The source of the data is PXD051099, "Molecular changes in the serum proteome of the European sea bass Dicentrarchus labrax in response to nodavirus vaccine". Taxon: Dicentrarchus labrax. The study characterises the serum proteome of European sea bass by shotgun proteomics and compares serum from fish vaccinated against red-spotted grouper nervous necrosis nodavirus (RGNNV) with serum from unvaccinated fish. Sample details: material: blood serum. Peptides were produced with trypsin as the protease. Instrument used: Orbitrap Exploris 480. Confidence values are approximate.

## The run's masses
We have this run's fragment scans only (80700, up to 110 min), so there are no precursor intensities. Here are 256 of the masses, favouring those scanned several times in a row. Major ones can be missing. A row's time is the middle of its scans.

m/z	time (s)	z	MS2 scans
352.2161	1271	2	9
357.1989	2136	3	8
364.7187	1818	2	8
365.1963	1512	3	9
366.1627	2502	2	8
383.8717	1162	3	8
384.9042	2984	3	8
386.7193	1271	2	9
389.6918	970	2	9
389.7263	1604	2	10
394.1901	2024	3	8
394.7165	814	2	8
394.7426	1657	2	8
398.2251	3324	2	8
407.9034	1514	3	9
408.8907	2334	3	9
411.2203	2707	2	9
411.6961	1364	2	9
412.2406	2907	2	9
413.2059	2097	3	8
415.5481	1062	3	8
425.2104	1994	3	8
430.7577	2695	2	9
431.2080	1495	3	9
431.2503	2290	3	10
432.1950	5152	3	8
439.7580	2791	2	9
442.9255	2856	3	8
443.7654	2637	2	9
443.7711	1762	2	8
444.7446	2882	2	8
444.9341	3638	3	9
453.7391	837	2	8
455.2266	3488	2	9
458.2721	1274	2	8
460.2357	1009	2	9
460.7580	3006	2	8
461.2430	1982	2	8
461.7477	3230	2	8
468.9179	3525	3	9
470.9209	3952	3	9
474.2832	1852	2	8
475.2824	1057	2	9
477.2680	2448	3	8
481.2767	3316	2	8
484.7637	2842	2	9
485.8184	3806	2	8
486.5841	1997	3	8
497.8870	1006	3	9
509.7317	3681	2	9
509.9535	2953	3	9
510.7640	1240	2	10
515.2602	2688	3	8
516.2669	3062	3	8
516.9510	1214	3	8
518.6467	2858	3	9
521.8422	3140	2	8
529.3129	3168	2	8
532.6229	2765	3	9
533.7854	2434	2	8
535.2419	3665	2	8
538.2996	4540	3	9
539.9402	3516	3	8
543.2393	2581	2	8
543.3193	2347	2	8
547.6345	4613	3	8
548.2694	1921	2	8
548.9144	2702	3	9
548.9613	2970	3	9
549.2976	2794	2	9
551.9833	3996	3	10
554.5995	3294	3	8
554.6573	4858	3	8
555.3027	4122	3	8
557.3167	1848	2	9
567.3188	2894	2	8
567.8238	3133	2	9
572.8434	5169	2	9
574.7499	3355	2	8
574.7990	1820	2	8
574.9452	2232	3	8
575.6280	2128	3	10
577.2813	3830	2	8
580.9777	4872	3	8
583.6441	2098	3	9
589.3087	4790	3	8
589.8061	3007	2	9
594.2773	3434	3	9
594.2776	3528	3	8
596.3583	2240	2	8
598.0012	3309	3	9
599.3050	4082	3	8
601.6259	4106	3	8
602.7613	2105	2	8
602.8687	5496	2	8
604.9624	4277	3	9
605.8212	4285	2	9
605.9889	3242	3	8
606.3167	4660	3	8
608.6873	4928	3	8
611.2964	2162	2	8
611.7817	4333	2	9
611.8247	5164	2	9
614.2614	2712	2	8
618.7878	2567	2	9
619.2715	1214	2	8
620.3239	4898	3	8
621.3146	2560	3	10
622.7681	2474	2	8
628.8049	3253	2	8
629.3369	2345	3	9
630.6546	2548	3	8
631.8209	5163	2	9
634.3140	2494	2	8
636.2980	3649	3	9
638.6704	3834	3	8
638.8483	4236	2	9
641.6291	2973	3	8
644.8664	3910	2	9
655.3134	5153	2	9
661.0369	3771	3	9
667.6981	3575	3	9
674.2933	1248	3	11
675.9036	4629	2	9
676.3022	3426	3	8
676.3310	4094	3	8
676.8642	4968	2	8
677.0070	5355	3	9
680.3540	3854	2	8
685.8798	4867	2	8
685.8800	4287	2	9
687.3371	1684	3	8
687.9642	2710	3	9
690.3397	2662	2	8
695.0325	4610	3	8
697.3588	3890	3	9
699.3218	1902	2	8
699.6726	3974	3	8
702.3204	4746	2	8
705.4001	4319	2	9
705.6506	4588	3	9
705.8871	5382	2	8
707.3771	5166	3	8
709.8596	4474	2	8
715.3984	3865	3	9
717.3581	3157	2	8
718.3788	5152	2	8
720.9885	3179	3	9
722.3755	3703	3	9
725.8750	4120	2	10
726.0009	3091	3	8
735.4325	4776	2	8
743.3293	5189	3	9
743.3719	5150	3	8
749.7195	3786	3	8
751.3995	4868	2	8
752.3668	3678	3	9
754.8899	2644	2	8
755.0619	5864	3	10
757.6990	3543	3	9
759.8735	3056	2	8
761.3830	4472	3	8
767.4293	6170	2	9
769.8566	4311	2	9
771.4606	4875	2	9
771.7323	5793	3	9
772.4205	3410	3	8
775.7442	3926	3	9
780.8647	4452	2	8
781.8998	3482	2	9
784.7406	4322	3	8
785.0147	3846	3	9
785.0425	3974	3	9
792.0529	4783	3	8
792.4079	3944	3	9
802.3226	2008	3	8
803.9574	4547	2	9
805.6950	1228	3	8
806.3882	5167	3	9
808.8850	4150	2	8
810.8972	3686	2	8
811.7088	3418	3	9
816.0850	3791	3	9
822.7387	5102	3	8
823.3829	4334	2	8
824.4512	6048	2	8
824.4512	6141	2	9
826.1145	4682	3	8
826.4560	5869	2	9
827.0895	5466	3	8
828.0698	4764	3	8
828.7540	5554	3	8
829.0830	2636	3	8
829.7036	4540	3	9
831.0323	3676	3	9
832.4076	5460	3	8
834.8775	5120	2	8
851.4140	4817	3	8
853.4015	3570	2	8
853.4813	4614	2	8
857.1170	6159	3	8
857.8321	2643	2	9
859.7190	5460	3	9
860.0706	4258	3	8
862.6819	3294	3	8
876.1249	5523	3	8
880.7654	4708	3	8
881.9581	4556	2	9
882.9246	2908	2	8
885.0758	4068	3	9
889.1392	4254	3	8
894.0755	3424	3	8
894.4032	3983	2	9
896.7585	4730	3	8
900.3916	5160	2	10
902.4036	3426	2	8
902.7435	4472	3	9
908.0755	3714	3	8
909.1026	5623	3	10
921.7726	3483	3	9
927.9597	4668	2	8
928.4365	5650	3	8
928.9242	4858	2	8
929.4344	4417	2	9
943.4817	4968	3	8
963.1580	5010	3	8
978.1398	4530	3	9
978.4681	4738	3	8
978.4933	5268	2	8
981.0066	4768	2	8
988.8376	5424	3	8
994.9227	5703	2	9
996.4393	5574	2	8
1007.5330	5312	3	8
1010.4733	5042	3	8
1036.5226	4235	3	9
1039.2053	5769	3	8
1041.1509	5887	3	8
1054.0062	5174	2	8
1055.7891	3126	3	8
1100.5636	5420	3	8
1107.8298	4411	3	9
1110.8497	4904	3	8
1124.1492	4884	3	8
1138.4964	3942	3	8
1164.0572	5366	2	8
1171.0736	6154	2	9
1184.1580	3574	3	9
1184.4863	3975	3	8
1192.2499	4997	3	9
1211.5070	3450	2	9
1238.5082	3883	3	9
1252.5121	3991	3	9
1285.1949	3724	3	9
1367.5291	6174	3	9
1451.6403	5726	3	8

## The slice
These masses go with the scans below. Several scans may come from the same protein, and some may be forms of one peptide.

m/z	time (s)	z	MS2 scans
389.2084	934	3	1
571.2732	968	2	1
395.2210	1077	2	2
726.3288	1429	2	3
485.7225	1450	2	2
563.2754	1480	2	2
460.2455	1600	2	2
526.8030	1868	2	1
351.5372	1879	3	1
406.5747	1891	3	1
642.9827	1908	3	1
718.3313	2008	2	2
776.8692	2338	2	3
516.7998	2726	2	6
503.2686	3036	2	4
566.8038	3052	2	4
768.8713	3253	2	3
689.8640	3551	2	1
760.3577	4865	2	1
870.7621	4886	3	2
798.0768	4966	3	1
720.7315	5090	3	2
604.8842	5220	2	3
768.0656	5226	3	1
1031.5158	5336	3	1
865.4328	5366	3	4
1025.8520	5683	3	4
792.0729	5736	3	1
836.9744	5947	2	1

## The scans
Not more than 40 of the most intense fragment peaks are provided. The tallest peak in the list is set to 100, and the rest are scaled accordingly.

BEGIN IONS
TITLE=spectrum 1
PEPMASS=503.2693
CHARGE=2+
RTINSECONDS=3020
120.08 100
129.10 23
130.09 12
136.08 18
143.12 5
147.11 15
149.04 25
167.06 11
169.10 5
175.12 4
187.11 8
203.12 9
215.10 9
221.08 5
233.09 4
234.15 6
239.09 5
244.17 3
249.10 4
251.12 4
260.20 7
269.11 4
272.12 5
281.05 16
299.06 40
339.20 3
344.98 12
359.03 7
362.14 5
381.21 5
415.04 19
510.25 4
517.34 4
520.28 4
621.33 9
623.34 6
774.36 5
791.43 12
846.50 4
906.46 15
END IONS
Peak identities: y1 +K 147.11 | y2 +I 260.20 | y4 +ME 520.28 | y5 +T 621.33 | y7 +GL 791.43 | y8 +D 906.46 | b2 +VD 215.10 | b3 +G 272.12 | y1-H2O 129.10 | y1-NH3 130.09 | a2 187.11 | int(TME) 362.14
Shortlist: {"VDGLTMEIK": 0.95}

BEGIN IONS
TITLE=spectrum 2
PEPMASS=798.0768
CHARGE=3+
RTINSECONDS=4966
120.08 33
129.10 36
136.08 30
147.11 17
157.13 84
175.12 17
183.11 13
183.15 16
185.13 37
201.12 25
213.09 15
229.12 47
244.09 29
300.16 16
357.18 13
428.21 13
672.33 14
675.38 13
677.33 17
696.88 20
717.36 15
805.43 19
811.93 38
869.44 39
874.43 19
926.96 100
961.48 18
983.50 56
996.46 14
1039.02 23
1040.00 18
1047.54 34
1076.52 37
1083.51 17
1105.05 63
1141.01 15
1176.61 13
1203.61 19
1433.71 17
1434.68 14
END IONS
Peak identities: y1 +K 147.11 | y10 1076.52 | b8 961.48 | b10 +IE 1203.61 | y1-H2O 129.10 | immonium F 120.08
Shortlist: {"NRNVFTTQIEIPDFDVEAGVK": 0.60, "another sequence or form": 0.40}

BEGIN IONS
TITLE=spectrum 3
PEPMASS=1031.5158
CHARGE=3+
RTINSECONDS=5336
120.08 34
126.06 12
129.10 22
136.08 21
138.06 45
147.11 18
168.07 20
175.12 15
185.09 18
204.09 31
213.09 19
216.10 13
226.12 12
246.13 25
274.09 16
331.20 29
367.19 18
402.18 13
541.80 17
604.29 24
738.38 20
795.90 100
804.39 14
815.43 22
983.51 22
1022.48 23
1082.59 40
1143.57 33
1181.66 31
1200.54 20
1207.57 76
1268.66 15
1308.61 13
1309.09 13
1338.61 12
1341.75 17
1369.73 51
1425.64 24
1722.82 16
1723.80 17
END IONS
Peak identities: y1 +K 147.11 | y3 +PS 331.20 | y10 1207.57 | y10++ 604.29 | y11 +M 1338.61 | y12 +S 1425.64 | y15 +PSI 1722.82 | b7 815.43 | b9 +PA 983.51 | b10 +V 1082.59 | b10++ 541.80 | b11 +V 1181.66 | b13 +ST 1369.73 | y1-H2O 129.10 | y10-CH4SO 1143.57 | a13 1341.75 | int(PS) 185.09 | int(PQ) 226.12 | immonium F 120.08
Shortlist: {"SSEELRIPAVVSTPSISMPQLDM[Oxidation]EFPSK at M+1": 0.85, "another sequence or form": 0.15}

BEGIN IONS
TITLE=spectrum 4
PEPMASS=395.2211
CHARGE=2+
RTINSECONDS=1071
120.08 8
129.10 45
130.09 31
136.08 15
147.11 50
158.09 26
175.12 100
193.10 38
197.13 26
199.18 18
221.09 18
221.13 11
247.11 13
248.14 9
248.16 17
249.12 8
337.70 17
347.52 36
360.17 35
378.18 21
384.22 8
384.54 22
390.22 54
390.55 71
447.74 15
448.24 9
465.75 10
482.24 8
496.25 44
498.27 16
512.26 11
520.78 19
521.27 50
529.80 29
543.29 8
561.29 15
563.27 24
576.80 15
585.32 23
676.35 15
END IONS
Peak identities: y1 +K 147.11 | y4 +TAE 448.24 | y5 +D 563.27 | y6 +I 676.35 | y1-H2O 129.10 | y1-NH3 130.09 | a2 199.18
Shortlist: {"IIDTAEK": 0.80, "another sequence or form": 0.20}

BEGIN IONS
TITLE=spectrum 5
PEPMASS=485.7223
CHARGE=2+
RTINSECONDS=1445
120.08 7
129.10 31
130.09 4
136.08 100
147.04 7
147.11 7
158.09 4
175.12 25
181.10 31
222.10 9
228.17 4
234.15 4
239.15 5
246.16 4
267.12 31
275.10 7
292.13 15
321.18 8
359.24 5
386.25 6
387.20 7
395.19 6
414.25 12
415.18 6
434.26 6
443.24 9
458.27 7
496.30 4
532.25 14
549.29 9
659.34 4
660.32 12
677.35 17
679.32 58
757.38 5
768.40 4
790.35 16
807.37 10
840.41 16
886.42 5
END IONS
Peak identities: y1 +R 175.12 | y4 +NQD 532.25 | y5 +F 679.32 | y6 +Q 807.37 | b2 +YQ 292.13 | y1-NH3 158.09 | y6-NH3 790.35 | y6-H2O++ 395.19 | b2-NH3 275.10 | immonium F 120.08 | immonium Y 136.08
Shortlist: {"YQFNQDR": 0.98}
Probably co-isolated: MYQDLSSK [z=2] - y1 147.11 | y2 234.15 | y3 321.18 | y4 434.26 | y5 549.29 | y6 677.35 | y7 840.41

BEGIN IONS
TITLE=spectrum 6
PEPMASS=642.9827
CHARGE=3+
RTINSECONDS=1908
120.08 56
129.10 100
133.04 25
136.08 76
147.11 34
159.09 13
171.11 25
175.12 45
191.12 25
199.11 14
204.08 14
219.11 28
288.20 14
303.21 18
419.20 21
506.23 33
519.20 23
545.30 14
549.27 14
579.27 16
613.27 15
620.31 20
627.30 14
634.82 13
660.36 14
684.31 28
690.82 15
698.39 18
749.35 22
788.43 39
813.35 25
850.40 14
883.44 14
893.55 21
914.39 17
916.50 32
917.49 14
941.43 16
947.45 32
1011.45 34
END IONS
Peak identities: y1 +K 147.11 | y5 613.27 | y6 +A 684.31 | y7 +E 813.35 | y8 +T 914.39 | y9 +P 1011.45 | y9++ 506.23 | b2 +FA 219.11 | b8 788.43 | b9 +Q 916.50 | y1-H2O 129.10 | y5-CH4SO 549.27 | y6-CH4SO 620.31 | y7-CH4SO 749.35 | y8-CH4SO 850.40 | y9-CH4SO 947.45 | a2 191.12 | immonium F 120.08
Shortlist: {"FALKAEGAQPTEATAM[Oxidation]M[Oxidation]K": 0.90}

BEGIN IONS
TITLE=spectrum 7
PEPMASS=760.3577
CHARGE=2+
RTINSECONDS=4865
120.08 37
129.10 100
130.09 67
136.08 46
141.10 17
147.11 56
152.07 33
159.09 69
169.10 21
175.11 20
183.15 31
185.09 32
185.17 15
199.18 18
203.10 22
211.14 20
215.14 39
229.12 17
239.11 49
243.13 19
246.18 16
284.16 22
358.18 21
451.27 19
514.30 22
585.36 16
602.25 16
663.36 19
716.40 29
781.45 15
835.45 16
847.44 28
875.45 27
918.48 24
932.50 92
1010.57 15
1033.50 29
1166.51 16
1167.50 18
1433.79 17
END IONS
Peak identities: y1 +K 147.11 | y2 +V 246.18 | y6 716.40 | y7 +M 847.44 | y8 +A 918.48 | y9 +D 1033.50 | b3 +[Gln->pyro-Glu]-QFV 358.18 | b5 +ED 602.25 | y1-H2O 129.10 | y1-NH3 130.09 | immonium F 120.08
Shortlist: {"[Gln->pyro-Glu]-QFVEDAMDQQVVK": 0.99}

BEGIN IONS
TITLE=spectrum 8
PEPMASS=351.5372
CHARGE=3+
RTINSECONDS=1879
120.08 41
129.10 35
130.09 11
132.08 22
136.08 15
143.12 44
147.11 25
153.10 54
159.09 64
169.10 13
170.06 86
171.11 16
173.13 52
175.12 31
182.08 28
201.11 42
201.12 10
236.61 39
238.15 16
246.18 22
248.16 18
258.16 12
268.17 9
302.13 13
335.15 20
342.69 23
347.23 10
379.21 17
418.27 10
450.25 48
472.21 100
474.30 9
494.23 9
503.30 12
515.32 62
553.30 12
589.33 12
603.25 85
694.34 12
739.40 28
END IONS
Peak identities: y1 +K 147.11 | y2 +V 246.18 | y6 739.40 | b2 +IS 201.12 | y1-H2O 129.10 | y1-NH3 130.09 | a2 173.13 | immonium Y 136.08
Shortlist: {"ISLSYKDVK": 0.90}

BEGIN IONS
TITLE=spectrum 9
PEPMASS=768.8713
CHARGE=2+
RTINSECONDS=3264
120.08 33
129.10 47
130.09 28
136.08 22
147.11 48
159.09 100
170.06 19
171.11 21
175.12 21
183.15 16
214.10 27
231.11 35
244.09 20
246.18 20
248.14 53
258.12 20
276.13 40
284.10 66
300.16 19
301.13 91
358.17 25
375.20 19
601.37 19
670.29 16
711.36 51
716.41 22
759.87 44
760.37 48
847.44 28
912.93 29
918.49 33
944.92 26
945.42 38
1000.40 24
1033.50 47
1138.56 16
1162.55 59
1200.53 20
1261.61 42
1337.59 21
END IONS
Relative to scan 7, this peptide measures about 17.03 Da heavier. Shared peaks include that scan's y1, y2, y6, y7, y8 and y9. Moved by the same mass: that scan's b3 to 375.20.
Peak identities: y1 +K 147.11 | y2 +V 246.18 | y5 +QQV 601.37 | y6 +D 716.41 | y7 +M 847.44 | y8 +A 918.49 | y9 +D 1033.50 | y10 +E 1162.55 | y11 +V 1261.61 | b2 +QF 276.13 | b3 +V 375.20 | y1-H2O 129.10 | y1-NH3 130.09 | b2-H2O 258.12 | b3-NH3 358.17 | a2 248.14 | p-H2O++ 759.87 | p-NH3++ 760.37 | int(DQ) 244.09 | immonium F 120.08
Shortlist: {"QFVEDAMDQQVVK": 0.99}

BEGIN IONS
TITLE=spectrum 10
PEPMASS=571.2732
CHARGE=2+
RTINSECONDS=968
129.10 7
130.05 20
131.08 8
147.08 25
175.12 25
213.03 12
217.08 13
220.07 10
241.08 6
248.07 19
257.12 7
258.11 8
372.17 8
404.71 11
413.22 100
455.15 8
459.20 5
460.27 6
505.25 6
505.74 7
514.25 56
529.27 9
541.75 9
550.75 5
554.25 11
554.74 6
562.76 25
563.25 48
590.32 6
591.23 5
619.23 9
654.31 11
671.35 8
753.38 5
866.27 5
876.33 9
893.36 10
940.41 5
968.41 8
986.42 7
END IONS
Peak identities: y6 654.31 | y7 +V 753.38 | b2 +TD 217.08 | y1-H2O 129.10 | y6-CH4SO 590.32 | p-NH3++ 562.76
Shortlist: {"TDATVTATM[Oxidation]SK": 0.90}

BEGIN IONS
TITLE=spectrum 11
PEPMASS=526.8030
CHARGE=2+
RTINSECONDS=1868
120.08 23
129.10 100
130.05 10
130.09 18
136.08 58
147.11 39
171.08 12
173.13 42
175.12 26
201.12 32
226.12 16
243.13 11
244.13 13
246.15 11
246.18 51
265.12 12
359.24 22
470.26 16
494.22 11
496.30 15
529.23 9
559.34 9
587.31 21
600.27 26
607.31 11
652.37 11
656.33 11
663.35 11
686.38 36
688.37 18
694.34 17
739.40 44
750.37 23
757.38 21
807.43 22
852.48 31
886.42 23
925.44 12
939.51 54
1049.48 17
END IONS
The same neutral mass as scan 8, at another charge and at about the same time. The peaks in common include scan 8's b2, y1, y2 and y6.
Peak identities: y1 +K 147.11 | y2 +V 246.18 | y5 +YKD 652.37 | y6 +S 739.40 | y7 +L 852.48 | y8 +S 939.51 | y8++ 470.26 | b2 +IS 201.12 | b7 807.43 | y1-H2O 129.10 | y1-NH3 130.09 | a2 173.13 | int(KD) 244.13 | int(SYKD) 494.22 | immonium Y 136.08
Shortlist: {"ISLSYKDVK": 0.99}
Probably co-isolated: APIDKYETC[Carbamidomethyl]HLAR [z=3] - y1 175.12 | y2 246.15 | y3 359.24 | y4 496.30 | y5 656.33 | y6 757.38 | y7 886.42 | y8 1049.48

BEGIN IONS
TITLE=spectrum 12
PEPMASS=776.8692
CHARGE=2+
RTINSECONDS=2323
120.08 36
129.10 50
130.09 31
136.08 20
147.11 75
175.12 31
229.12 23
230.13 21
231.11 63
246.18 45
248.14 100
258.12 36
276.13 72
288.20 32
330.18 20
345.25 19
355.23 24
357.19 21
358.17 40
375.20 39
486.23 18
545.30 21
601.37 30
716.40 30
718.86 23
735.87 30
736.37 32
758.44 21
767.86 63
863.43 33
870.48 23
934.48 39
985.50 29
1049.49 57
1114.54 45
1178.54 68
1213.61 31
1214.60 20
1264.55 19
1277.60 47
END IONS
Relative to scan 9, the neutral mass is about 16.00 Da heavier. The peaks in common include that scan's b2, b3, y1, y2, y5 and y6. Moved by the same mass: scan 9's y7 to 863.43, y9 to 1049.49, y10 to 1178.54, y11 to 1277.60.
Peak identities: y1 +K 147.11 | y2 +V 246.18 | y3 +V 345.25 | y5 +QQ 601.37 | y6 +D 716.40 | y7 +M[Oxidation] 863.43 | y9 +DA 1049.49 | y10 +E 1178.54 | y11 +V 1277.60 | b2 +QF 276.13 | b3 +V 375.20 | y1-H2O 129.10 | y1-NH3 130.09 | y9-CH4SO 985.50 | y10-CH4SO 1114.54 | y11-CH4SO 1213.61 | b2-H2O 258.12 | b3-H2O 357.19 | b3-NH3 358.17 | b4-H2O 486.23 | a2 248.14 | p-H2O++ 767.86 | int(VE) 229.12 | immonium F 120.08
Shortlist: {"QFVEDAM[Oxidation]DQQVVK": 0.99}

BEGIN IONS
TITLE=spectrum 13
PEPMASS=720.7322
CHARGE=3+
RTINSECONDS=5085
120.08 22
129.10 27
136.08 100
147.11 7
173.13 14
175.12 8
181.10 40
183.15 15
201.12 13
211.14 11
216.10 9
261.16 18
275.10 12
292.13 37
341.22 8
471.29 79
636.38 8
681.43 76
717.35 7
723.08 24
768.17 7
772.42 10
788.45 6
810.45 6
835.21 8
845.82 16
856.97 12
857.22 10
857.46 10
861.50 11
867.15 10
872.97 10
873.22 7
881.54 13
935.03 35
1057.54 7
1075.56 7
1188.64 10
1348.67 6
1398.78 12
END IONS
Peak identities: y1 +K 147.11 | y3 +GG 261.16 | y5 +PL 471.29 | y7 +PL 681.43 | y7++ 341.22 | y9 +SI 881.54 | y16++ 861.50 | y17++ +F 935.03 | b2 +YQ 292.13 | y1-H2O 129.10 | b2-NH3 275.10 | b11-H2O 1348.67 | int(IS-CO) 173.13 | int(IP-CO) 183.15 | int(IS) 201.12 | int(IP) 211.14 | immonium F 120.08 | immonium Y 136.08
Shortlist: {"YQFNQDRLTISIPLPLGGK": 0.90}

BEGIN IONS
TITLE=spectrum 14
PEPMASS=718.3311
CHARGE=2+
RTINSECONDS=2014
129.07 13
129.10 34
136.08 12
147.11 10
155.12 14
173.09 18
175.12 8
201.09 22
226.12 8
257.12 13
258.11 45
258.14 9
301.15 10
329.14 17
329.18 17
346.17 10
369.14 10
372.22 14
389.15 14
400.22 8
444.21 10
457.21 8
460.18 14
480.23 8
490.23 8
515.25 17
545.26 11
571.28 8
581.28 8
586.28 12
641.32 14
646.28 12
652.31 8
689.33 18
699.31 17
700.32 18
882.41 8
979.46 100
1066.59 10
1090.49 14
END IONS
Peak identities: y1 +K 147.11 | y4 +AMM 480.23 | y5 +T 581.28 | y6 +A 652.31 | y8 +TE 882.41 | y9 +P 979.46 | y9++ 490.23 | b2 +AE 201.09 | b3 +G 258.11 | b4 +A 329.14 | b5 +Q 457.21 | y1-H2O 129.10 | y10-NH3 1090.49 | y10-H2O++ 545.26 | a2 173.09 | a4 301.15 | int(GA) 129.07 | int(QP) 226.12 | int(GAQ) 257.12
Shortlist: {"AEGAQPTEATAMMK": 0.99}

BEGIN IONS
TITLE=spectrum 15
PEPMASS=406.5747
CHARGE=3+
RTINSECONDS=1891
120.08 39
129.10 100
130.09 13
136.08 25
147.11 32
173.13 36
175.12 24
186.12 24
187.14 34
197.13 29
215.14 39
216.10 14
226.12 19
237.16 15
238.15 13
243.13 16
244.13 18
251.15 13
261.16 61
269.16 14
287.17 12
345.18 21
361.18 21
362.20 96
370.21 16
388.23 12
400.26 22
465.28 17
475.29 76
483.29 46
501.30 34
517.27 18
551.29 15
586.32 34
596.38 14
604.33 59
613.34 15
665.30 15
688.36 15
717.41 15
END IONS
Peak identities: y1 +K 147.11 | y2 +N 261.16 | y3 +T 362.20 | y4 +I 475.29 | y4++ 238.15 | y5 +E 604.33 | y6 +L 717.41 | b2 +GK 186.12 | b3 +T 287.17 | b4 +I 400.26 | b5 +T 501.30 | y1-H2O 129.10 | y1-NH3 130.09 | y2-NH3 244.13 | y3-NH3 345.18 | y5-H2O 586.32 | b3-H2O 269.16 | b5-H2O 483.29 | b6-H2O 596.38 | int(TI-CO) 187.14 | int(TI-H2O) 197.13 | int(TI) 215.14 | int(TN) 216.10 | int(LE) 243.13
Shortlist: {"GKTITLEITNK": 0.99}

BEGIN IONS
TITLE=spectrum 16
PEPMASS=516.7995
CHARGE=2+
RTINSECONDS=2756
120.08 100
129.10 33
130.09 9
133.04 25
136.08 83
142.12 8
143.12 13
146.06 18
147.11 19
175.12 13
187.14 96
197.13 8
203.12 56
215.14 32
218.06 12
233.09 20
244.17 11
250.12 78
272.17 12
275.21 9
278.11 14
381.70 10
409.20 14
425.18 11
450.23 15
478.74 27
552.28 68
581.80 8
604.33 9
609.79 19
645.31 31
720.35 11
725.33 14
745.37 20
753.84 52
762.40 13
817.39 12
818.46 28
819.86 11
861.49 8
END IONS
Compared with scan 15, the neutral mass is about 185.12 Da lighter. The peaks in common include scan 15's y1 and y5. Shifted by that mass: scan 15's b4 to 215.14 (b2 here).
Peak identities: y1 +K 147.11 | y5 604.33 | y7 +TL 818.46 | b2 +TI 215.14 | y1-H2O 129.10 | y1-NH3 130.09 | b2-H2O 197.13 | a2 187.14
Shortlist: {"TITLEITNK": 0.90}

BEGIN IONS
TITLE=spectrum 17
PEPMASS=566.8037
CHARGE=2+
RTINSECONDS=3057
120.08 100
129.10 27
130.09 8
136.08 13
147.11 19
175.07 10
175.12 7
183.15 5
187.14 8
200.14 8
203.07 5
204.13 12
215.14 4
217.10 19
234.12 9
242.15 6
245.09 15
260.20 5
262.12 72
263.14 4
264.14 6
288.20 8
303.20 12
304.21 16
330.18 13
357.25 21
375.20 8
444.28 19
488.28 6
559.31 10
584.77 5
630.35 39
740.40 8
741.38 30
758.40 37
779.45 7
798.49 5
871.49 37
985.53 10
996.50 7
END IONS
Peak identities: y1 +K 147.11 | y2 +I 260.20 | y3 +P 357.25 | y4 +S 444.28 | y5 +D 559.31 | y6 +A 630.35 | y7 +Q 758.40 | y8 +I 871.49 | y9 +N 985.53 | b2 +FN 262.12 | b3 +I 375.20 | y1-H2O 129.10 | y1-NH3 130.09 | y7-H2O 740.40 | y7-NH3 741.38 | b2-NH3 245.09 | a2 234.12 | int(DS-CO) 175.07 | int(DS) 203.07 | int(IQ) 242.15 | immonium F 120.08
Shortlist: {"FNIQADSPIK": 0.99}

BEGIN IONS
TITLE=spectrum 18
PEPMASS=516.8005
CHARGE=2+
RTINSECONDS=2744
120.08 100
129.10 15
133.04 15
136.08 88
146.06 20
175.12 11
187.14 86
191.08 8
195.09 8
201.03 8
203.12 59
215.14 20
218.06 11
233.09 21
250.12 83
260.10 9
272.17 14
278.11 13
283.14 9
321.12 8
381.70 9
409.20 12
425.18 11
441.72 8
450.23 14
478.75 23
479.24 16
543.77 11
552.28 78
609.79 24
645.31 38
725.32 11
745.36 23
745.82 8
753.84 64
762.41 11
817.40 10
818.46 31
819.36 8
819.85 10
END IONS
Peak identities: y7 818.46 | b2 +TI 215.14 | y1-H2O 129.10 | a2 187.14
Shortlist: {"TITLEITNK": 0.60, "another sequence or form": 0.40}

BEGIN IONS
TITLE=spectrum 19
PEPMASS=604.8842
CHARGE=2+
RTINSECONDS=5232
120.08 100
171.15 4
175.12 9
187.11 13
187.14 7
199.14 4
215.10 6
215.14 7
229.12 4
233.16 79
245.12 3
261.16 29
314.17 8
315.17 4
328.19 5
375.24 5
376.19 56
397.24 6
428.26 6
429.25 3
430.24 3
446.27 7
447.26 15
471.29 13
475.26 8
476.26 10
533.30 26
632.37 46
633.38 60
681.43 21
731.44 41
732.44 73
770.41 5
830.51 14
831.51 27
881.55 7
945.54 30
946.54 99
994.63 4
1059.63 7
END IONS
Against scan 13, this peptide measures about 951.42 Da lighter. Recurring here: scan 13's y5, y7 and y9.
Peak identities: y5 471.29 | y7 +PL 681.43 | y9 +SI 881.55 | y10 +I 994.63 | b2 +LT 215.14 | y2-NH3 187.11 | b4-H2O 397.24 | a2 187.14
Shortlist: {"LTISIPLPLGGK": 0.90}
Probably co-isolated: FLDVVVSALSR [z=2] - y1 175.12 | b2 261.16 | y3 375.24 | b3 376.19 | y4 446.27 | b4 475.26 | y5 533.30 | y6 632.37 | y7 731.44 | y8 830.51 | y9 945.54

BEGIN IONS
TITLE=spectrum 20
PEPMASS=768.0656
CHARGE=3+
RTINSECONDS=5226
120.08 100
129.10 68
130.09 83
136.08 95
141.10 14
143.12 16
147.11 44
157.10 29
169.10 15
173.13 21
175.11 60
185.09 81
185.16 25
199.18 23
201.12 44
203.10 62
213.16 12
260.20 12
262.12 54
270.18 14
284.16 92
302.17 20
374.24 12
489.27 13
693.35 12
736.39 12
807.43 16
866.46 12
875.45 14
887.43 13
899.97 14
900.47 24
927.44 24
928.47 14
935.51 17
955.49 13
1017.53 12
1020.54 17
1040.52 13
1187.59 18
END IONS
Peak identities: y1 +K 147.11 | y7 693.35 | y9 +SF 927.44 | y10 +L 1040.52 | y11 +F 1187.59 | y17++ 899.97 | y19++ +IQ 1020.54 | b2 +FN 262.12 | y1-H2O 129.10 | y1-NH3 130.09 | y3-NH3 302.17 | y18-NH3++ 955.49 | immonium F 120.08 | y17++ isotope 900.47
Shortlist: {"FNIQADSPIKFLSFSTEGATK at M+1": 0.90}

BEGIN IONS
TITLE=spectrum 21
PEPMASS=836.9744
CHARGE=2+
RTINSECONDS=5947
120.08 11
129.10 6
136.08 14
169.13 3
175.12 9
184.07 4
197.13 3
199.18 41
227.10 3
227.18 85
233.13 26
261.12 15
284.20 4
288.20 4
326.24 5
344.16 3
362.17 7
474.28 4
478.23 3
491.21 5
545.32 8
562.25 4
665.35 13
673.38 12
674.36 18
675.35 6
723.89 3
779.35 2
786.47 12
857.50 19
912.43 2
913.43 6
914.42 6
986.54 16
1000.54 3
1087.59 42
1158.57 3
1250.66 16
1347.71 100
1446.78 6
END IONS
Peak identities: y1 +R 175.12 | y2 +L 288.20 | y3 +W 474.28 | y4 +A 545.32 | y5 +Q 673.38 | y6 +L 786.47 | y7 +A 857.50 | y8 +E 986.54 | y9 +T 1087.59 | y10 +Y 1250.66 | y11 +P 1347.71 | y11++ 674.36 | y12 +V 1446.78 | y12++ 723.89 | b2 +IL 227.18 | b3 +V 326.24 | y11-H2O++ 665.35 | a2 199.18 | int(VP-CO) 169.13 | int(VP) 197.13 | int(PY-CO) 233.13 | int(PY) 261.12 | int(PYT-H2O) 344.16 | int(PYT) 362.17 | int(PYTE) 491.21 | int(PYTEA) 562.25 | immonium Y 136.08
Shortlist: {"ILVPYTEALQAWLR": 0.99}

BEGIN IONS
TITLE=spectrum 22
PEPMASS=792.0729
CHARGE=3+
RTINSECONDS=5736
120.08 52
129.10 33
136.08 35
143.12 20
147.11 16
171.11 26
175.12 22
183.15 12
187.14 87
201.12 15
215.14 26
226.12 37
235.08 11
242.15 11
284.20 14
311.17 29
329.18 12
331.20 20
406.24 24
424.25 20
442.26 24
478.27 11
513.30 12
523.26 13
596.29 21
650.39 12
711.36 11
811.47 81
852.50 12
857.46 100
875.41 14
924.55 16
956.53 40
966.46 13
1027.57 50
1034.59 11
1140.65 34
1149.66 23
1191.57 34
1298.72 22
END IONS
Peak identities: y1 +K 147.11 | y3 +PS 331.20 | y4 +F 478.27 | y8 966.46 | y10 +PQ 1191.57 | y10++ 596.29 | y1-H2O 129.10 | b7-H2O 650.39 | b11-H2O 1034.59 | a2 183.15 | immonium F 120.08
Shortlist: {"IPAVVSTPSISMPQLDMEFPSK": 0.90}
Probably co-isolated: GIISALAVPLLEEEK [z=2] - b2 171.11 | b3 284.20 | b5 442.26 | y7 857.46 | y8 956.53 | y9 1027.57 | y10 1140.65 | y12 1298.72

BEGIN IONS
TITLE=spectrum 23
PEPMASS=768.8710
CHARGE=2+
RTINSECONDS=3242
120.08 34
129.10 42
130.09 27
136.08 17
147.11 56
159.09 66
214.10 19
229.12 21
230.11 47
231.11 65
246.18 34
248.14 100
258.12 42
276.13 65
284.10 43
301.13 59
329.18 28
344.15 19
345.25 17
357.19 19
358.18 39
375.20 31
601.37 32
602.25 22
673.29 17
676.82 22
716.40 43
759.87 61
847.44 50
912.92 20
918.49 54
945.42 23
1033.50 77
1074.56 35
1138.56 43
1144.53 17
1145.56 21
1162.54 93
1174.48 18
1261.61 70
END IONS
Same precursor as scan 9 and at about the same time. Recurring here: scan 9's y1, y2, y5, y6, y7, y9, y10 and y11.
Peak identities: y1 +K 147.11 | y2 +V 246.18 | y3 +V 345.25 | y5 +QQ 601.37 | y6 +D 716.40 | y7 +M 847.44 | y9 +DA 1033.50 | y10 +E 1162.54 | y11 +V 1261.61 | b2 +QF 276.13 | b3 +V 375.20 | y1-H2O 129.10 | y1-NH3 130.09 | y10-H2O 1144.53 | b2-H2O 258.12 | b3-H2O 357.19 | b3-NH3 358.18 | b5-NH3 602.25 | b10-H2O 1174.48 | a2 248.14 | p-H2O++ 759.87 | int(VE) 229.12 | int(VED) 344.15 | immonium F 120.08
Shortlist: {"QFVEDAMDQQVVK": 0.99}

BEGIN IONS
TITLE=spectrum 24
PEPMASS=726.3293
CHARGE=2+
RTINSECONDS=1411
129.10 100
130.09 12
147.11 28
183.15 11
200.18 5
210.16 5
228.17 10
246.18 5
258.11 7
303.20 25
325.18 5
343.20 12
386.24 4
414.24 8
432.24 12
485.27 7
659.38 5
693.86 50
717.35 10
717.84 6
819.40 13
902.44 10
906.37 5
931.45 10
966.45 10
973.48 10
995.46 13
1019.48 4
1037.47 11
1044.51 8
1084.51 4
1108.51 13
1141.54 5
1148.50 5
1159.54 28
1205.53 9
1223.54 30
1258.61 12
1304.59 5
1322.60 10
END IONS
Peak identities: y1 +K 147.11 | y9 995.46 | b3 +AEG 258.11 | y1-H2O 129.10 | y1-NH3 130.09 | y9-CH4SO 931.45
Shortlist: {"AEGAQPTEATAM[Oxidation]MK": 0.30, "AEGAQPTEATAMM[Oxidation]K": 0.30, "another sequence or form": 0.40}
Probably co-isolated: KVDAAM[Oxidation]C[Carbamidomethyl]NIEGVK [z=2] - b2 228.17 | y2 246.18 | y3 303.20 | b3 343.20 | b4 414.24 | y4 432.24 | b5 485.27 | y6 659.38 | y7 819.40 | b8 906.37 | y10 1108.51 | b10 1148.50 | b11 1205.53 | y11 1223.54 | y12 1322.60

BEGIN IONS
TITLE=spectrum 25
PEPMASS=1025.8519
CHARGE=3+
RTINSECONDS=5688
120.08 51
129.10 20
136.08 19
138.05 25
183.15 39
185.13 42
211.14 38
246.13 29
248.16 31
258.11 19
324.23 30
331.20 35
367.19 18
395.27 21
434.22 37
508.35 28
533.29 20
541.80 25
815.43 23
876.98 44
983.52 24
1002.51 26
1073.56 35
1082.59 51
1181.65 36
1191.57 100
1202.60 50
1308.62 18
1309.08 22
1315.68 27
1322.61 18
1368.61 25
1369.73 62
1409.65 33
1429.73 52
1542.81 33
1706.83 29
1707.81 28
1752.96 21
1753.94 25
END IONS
Peak identities: y3 +PSK 331.20 | y10 1191.57 | y11 +M 1322.61 | y12 +S 1409.65 | y15 +PSI 1706.83 | b7 815.43 | b9 +PA 983.52 | b10 +V 1082.59 | b10++ 541.80 | b11 +V 1181.65 | b13 +ST 1369.73 | b17 1753.94 | y1-H2O 129.10 | int(IP-CO) 183.15 | int(IP) 211.14 | immonium F 120.08
Shortlist: {"SSEELRIPAVVSTPSISMPQLDMEFPSK": 0.90}

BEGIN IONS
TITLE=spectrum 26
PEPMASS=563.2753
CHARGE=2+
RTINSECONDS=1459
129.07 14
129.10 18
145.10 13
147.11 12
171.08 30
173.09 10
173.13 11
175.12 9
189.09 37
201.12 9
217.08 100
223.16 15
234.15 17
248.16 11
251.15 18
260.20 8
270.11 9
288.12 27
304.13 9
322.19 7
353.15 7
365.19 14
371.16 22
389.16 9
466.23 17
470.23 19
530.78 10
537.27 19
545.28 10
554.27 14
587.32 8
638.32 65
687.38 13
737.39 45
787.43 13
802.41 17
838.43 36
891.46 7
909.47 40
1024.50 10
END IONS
Against scan 10, this peptide measures about 16.00 Da lighter. Shared peaks include scan 10's b2. Shifted by that mass: scan 10's y6 to 638.32, y7 to 737.39.
Peak identities: y1 +K 147.11 | y2 +S 234.15 | y3 +M 365.19 | y4 +T 466.23 | y5 +A 537.27 | y6 +T 638.32 | y7 +V 737.39 | y8 +T 838.43 | y9 +A 909.47 | y10 +D 1024.50 | b2 +TD 217.08 | b3 +A 288.12 | b4 +T 389.16 | y1-H2O 129.10 | y9-H2O 891.46 | b3-H2O 270.11 | b4-H2O 371.16 | a2 189.09 | p-H2O++ 554.27 | int(AT-CO) 145.10 | int(AT) 173.09 | int(TV-CO) 173.13 | int(TV) 201.12 | int(ATM) 304.13
Shortlist: {"TDATVTATMSK": 0.99}

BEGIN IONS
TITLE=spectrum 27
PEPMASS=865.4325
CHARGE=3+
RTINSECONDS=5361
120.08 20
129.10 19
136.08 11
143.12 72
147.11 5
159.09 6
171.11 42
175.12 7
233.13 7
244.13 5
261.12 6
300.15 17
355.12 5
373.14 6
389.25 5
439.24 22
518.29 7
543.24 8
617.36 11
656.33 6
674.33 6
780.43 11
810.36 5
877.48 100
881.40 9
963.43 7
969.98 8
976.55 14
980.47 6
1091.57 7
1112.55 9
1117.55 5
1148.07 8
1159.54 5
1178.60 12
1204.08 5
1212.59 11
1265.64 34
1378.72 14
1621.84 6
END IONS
Peak identities: y1 +R 175.12 | y3 +TL 389.25 | y4 +E 518.29 | y5 +V 617.36 | y6 +Y 780.43 | y7 +P 877.48 | y7++ 439.24 | y8 +V 976.55 | y9 +D 1091.57 | y10 +S 1178.60 | y11 +S 1265.64 | y12 +I 1378.72 | y14 +DK 1621.84 | y16++ +WM 969.98 | y19++ +GDI 1112.55 | y20++ +A 1148.07 | y21++ +E 1212.59 | b2 +AV 171.11 | b3 +E 300.15 | b6 +AGD 543.24 | b7 +I 656.33 | y21-NH3++ 1204.08 | b18-H2O++ 980.47 | a2 143.12 | int(PY-CO) 233.13 | int(DK) 244.13 | int(PY) 261.12 | int(EAGD) 373.14 | immonium Y 136.08 | immonium W 159.09
Shortlist: {"AVEAGDIWMDKISSDVPYVETLR": 0.99}

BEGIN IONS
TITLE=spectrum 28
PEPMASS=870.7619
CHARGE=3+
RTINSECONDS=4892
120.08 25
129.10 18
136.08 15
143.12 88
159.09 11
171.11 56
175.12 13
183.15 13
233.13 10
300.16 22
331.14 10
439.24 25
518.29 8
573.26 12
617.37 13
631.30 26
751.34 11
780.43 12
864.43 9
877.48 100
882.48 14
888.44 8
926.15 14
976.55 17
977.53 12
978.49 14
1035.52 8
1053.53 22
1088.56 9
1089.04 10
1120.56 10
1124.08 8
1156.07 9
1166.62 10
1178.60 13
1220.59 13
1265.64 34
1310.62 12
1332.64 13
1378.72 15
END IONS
Relative to scan 27, this peptide measures about 15.99 Da heavier. The peaks in common include scan 27's y5, y6, y7, y7++, y8, y10, y11 and y12. Shifted by that mass, divided by the ion's charge: that scan's y19++ to 1120.56, y20++ to 1156.07, y21++ to 1220.59.
Peak identities: y1 +R 175.12 | y4 +ETL 518.29 | y5 +V 617.37 | y6 +Y 780.43 | y7 +P 877.48 | y7++ 439.24 | y8 +V 976.55 | y10 +SD 1178.60 | y11 +S 1265.64 | y12 +I 1378.72 | y19++ 1120.56 | y20++ +A 1156.07 | y21++ +E 1220.59 | b2 +AV 171.11 | b3 +E 300.16 | y19-CH4SO++ 1088.56 | a2 143.12 | immonium Y 136.08 | immonium W 159.09
Shortlist: {"AVEAGDIWM[Oxidation]DKISSDVPYVETLR": 0.99}

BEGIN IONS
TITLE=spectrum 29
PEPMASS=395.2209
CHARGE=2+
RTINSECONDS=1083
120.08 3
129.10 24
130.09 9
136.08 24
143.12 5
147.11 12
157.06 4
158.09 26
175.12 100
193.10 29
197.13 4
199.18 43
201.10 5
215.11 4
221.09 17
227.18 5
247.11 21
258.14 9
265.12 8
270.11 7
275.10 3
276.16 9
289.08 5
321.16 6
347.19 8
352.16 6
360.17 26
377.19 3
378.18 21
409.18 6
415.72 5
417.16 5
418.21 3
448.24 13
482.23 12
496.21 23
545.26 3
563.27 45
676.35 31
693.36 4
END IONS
Peak identities: y1 +K 147.11 | y2 +E 276.16 | y3 +A 347.19 | y4 +T 448.24 | y5 +D 563.27 | y6 +I 676.35 | b2 +II 227.18 | y1-H2O 129.10 | y1-NH3 130.09 | y2-H2O 258.14 | y5-H2O 545.26 | a2 199.18 | int(DTAE) 417.16
Shortlist: {"IIDTAEK": 0.98}

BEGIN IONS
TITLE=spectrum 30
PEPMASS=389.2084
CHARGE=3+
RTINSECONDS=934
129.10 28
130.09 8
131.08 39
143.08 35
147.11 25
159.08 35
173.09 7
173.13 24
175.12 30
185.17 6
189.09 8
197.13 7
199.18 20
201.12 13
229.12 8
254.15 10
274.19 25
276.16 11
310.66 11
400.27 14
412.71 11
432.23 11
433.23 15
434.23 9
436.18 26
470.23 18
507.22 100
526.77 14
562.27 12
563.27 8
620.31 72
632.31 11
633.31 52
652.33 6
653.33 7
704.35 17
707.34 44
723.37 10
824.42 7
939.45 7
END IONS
Against scan 29, the neutral mass is about 376.18 Da heavier. Recurring here: scan 29's y1. Shifted by that mass: that scan's y2 to 652.33 (y5 here), y3 to 723.37 (y6 here), y4 to 824.42 (y7 here), y5 to 939.45 (y8 here).
Peak identities: y1 +K 147.11 | y5 652.33 | y6 +A 723.37 | y7 +T 824.42 | y7++ 412.71 | y8 +D 939.45 | y8++ 470.23 | y9++ +I 526.77 | y1-H2O 129.10 | y1-NH3 130.09 | a2 199.18
Shortlist: {"IIDTAEKTM[Oxidation]K": 0.95}

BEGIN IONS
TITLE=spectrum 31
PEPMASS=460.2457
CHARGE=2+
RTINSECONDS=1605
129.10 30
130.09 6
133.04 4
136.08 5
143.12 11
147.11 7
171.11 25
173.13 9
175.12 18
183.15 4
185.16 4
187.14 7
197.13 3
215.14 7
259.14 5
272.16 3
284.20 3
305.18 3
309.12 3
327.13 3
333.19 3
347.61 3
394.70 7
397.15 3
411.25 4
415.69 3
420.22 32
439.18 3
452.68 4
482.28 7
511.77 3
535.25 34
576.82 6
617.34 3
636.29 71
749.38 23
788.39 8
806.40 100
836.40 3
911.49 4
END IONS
Peak identities: y1 +R 175.12 | y3 +SA 333.19 | y4 +S 420.22 | y5 +D 535.25 | y6 +T 636.29 | y7 +L 749.38 | y8 +G 806.40 | b2 +IG 171.11 | b3 +L 284.20 | y8-H2O 788.39 | y8-H2O++ 394.70 | a2 143.12 | int(LT-CO) 187.14 | int(LT-H2O) 197.13 | int(LT) 215.14 | int(GLT) 272.16
Shortlist: {"IGLTDSSAR": 0.99}

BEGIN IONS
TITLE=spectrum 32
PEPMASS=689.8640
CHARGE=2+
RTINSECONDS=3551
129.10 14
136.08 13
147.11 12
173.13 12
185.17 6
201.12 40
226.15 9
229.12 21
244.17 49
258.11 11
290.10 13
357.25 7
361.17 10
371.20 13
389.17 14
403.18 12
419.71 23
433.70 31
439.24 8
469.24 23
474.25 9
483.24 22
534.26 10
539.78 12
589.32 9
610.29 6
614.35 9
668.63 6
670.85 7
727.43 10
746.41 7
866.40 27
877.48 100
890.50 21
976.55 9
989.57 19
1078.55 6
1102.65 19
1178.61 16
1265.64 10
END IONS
Against scan 27, the neutral mass is about 1215.56 Da lighter. Shared peaks include that scan's y7, y7++, y8, y10 and y11.
Peak identities: y7 877.48 | y7++ 439.24 | y8 +V 976.55 | y10 +SD 1178.61 | y11 +S 1265.64 | b2 +IS 201.12 | b4 +SD 403.18 | a2 173.13 | int(SSD) 290.10 | int(SSDV) 389.17 | immonium Y 136.08
Shortlist: {"ISSDVPYVETLR": 0.90}
Probably co-isolated: VEQKEDHVLVYIQELPK [z=3] - y1 147.11 | b2 229.12 | y2 244.17 | y3 357.25 | y5 614.35 | y6 727.43 | b7 866.40 | y7 890.50 | y8 989.57 | b9 1078.55 | y9 1102.65

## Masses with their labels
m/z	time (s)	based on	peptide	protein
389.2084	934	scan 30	IIDTAEKTM[Oxidation]K	pum2
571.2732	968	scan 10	TDATVTATM[Oxidation]SK	pum2
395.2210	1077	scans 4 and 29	IIDTAEK	pum2
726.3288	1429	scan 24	AEGAQPTEATAM[Oxidation]MK (only a guess)	pum2, if the peptide is right
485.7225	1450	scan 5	YQFNQDR	pum2
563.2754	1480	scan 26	TDATVTATMSK	pum2
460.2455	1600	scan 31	IGLTDSSAR	pum2
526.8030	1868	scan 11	ISLSYKDVK	pum2
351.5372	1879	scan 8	ISLSYKDVK	pum2
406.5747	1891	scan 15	GKTITLEITNK	pum2
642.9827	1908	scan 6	FALKAEGAQPTEATAM[Oxidation]M[Oxidation]K	pum2
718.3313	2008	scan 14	AEGAQPTEATAMMK	pum2
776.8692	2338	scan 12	QFVEDAM[Oxidation]DQQVVK	pum2
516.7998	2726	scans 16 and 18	TITLEITNK	pum2
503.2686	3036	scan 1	VDGLTMEIK	pum2
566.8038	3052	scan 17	FNIQADSPIK	pum2
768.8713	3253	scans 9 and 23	QFVEDAMDQQVVK	pum2
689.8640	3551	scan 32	ISSDVPYVETLR	pum2
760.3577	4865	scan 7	[Gln->pyro-Glu]-QFVEDAMDQQVVK	pum2
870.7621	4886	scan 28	AVEAGDIWM[Oxidation]DKISSDVPYVETLR	pum2
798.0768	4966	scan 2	NRNVFTTQIEIPDFDVEAGVK (uncertain)	pum2, if the peptide is right
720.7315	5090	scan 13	YQFNQDRLTISIPLPLGGK	pum2
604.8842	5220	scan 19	LTISIPLPLGGK	pum2
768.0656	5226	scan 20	FNIQADSPIKFLSFSTEGATK at M+1	pum2
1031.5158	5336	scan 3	SSEELRIPAVVSTPSISMPQLDM[Oxidation]EFPSK at M+1	pum2
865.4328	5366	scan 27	AVEAGDIWMDKISSDVPYVETLR	pum2
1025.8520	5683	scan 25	SSEELRIPAVVSTPSISMPQLDMEFPSK	pum2
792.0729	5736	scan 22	IPAVVSTPSISMPQLDMEFPSK	pum2
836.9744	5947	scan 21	ILVPYTEALQAWLR	pum2

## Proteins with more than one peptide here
- Scans 1, 3, 5, 6, 7, 8, 9, 10, 11, 12, 13, 14, 15, 16, 17, 19, 20, 21, 22, 23, 25, 26, 27, 28, 29, 30, 31 and 32: 21 peptides of Vitellogenin domain-containing protein (pum2, A0A8C4GTF6). These scans cover residues 985-1002, 1027-1046, 1078-1097, 1124-1150, 1162-1184, 1212-1258, 1314-1344 and 1486-1494 of its 3268 residues. Scans 2, 4, 18 and 24 may belong here too.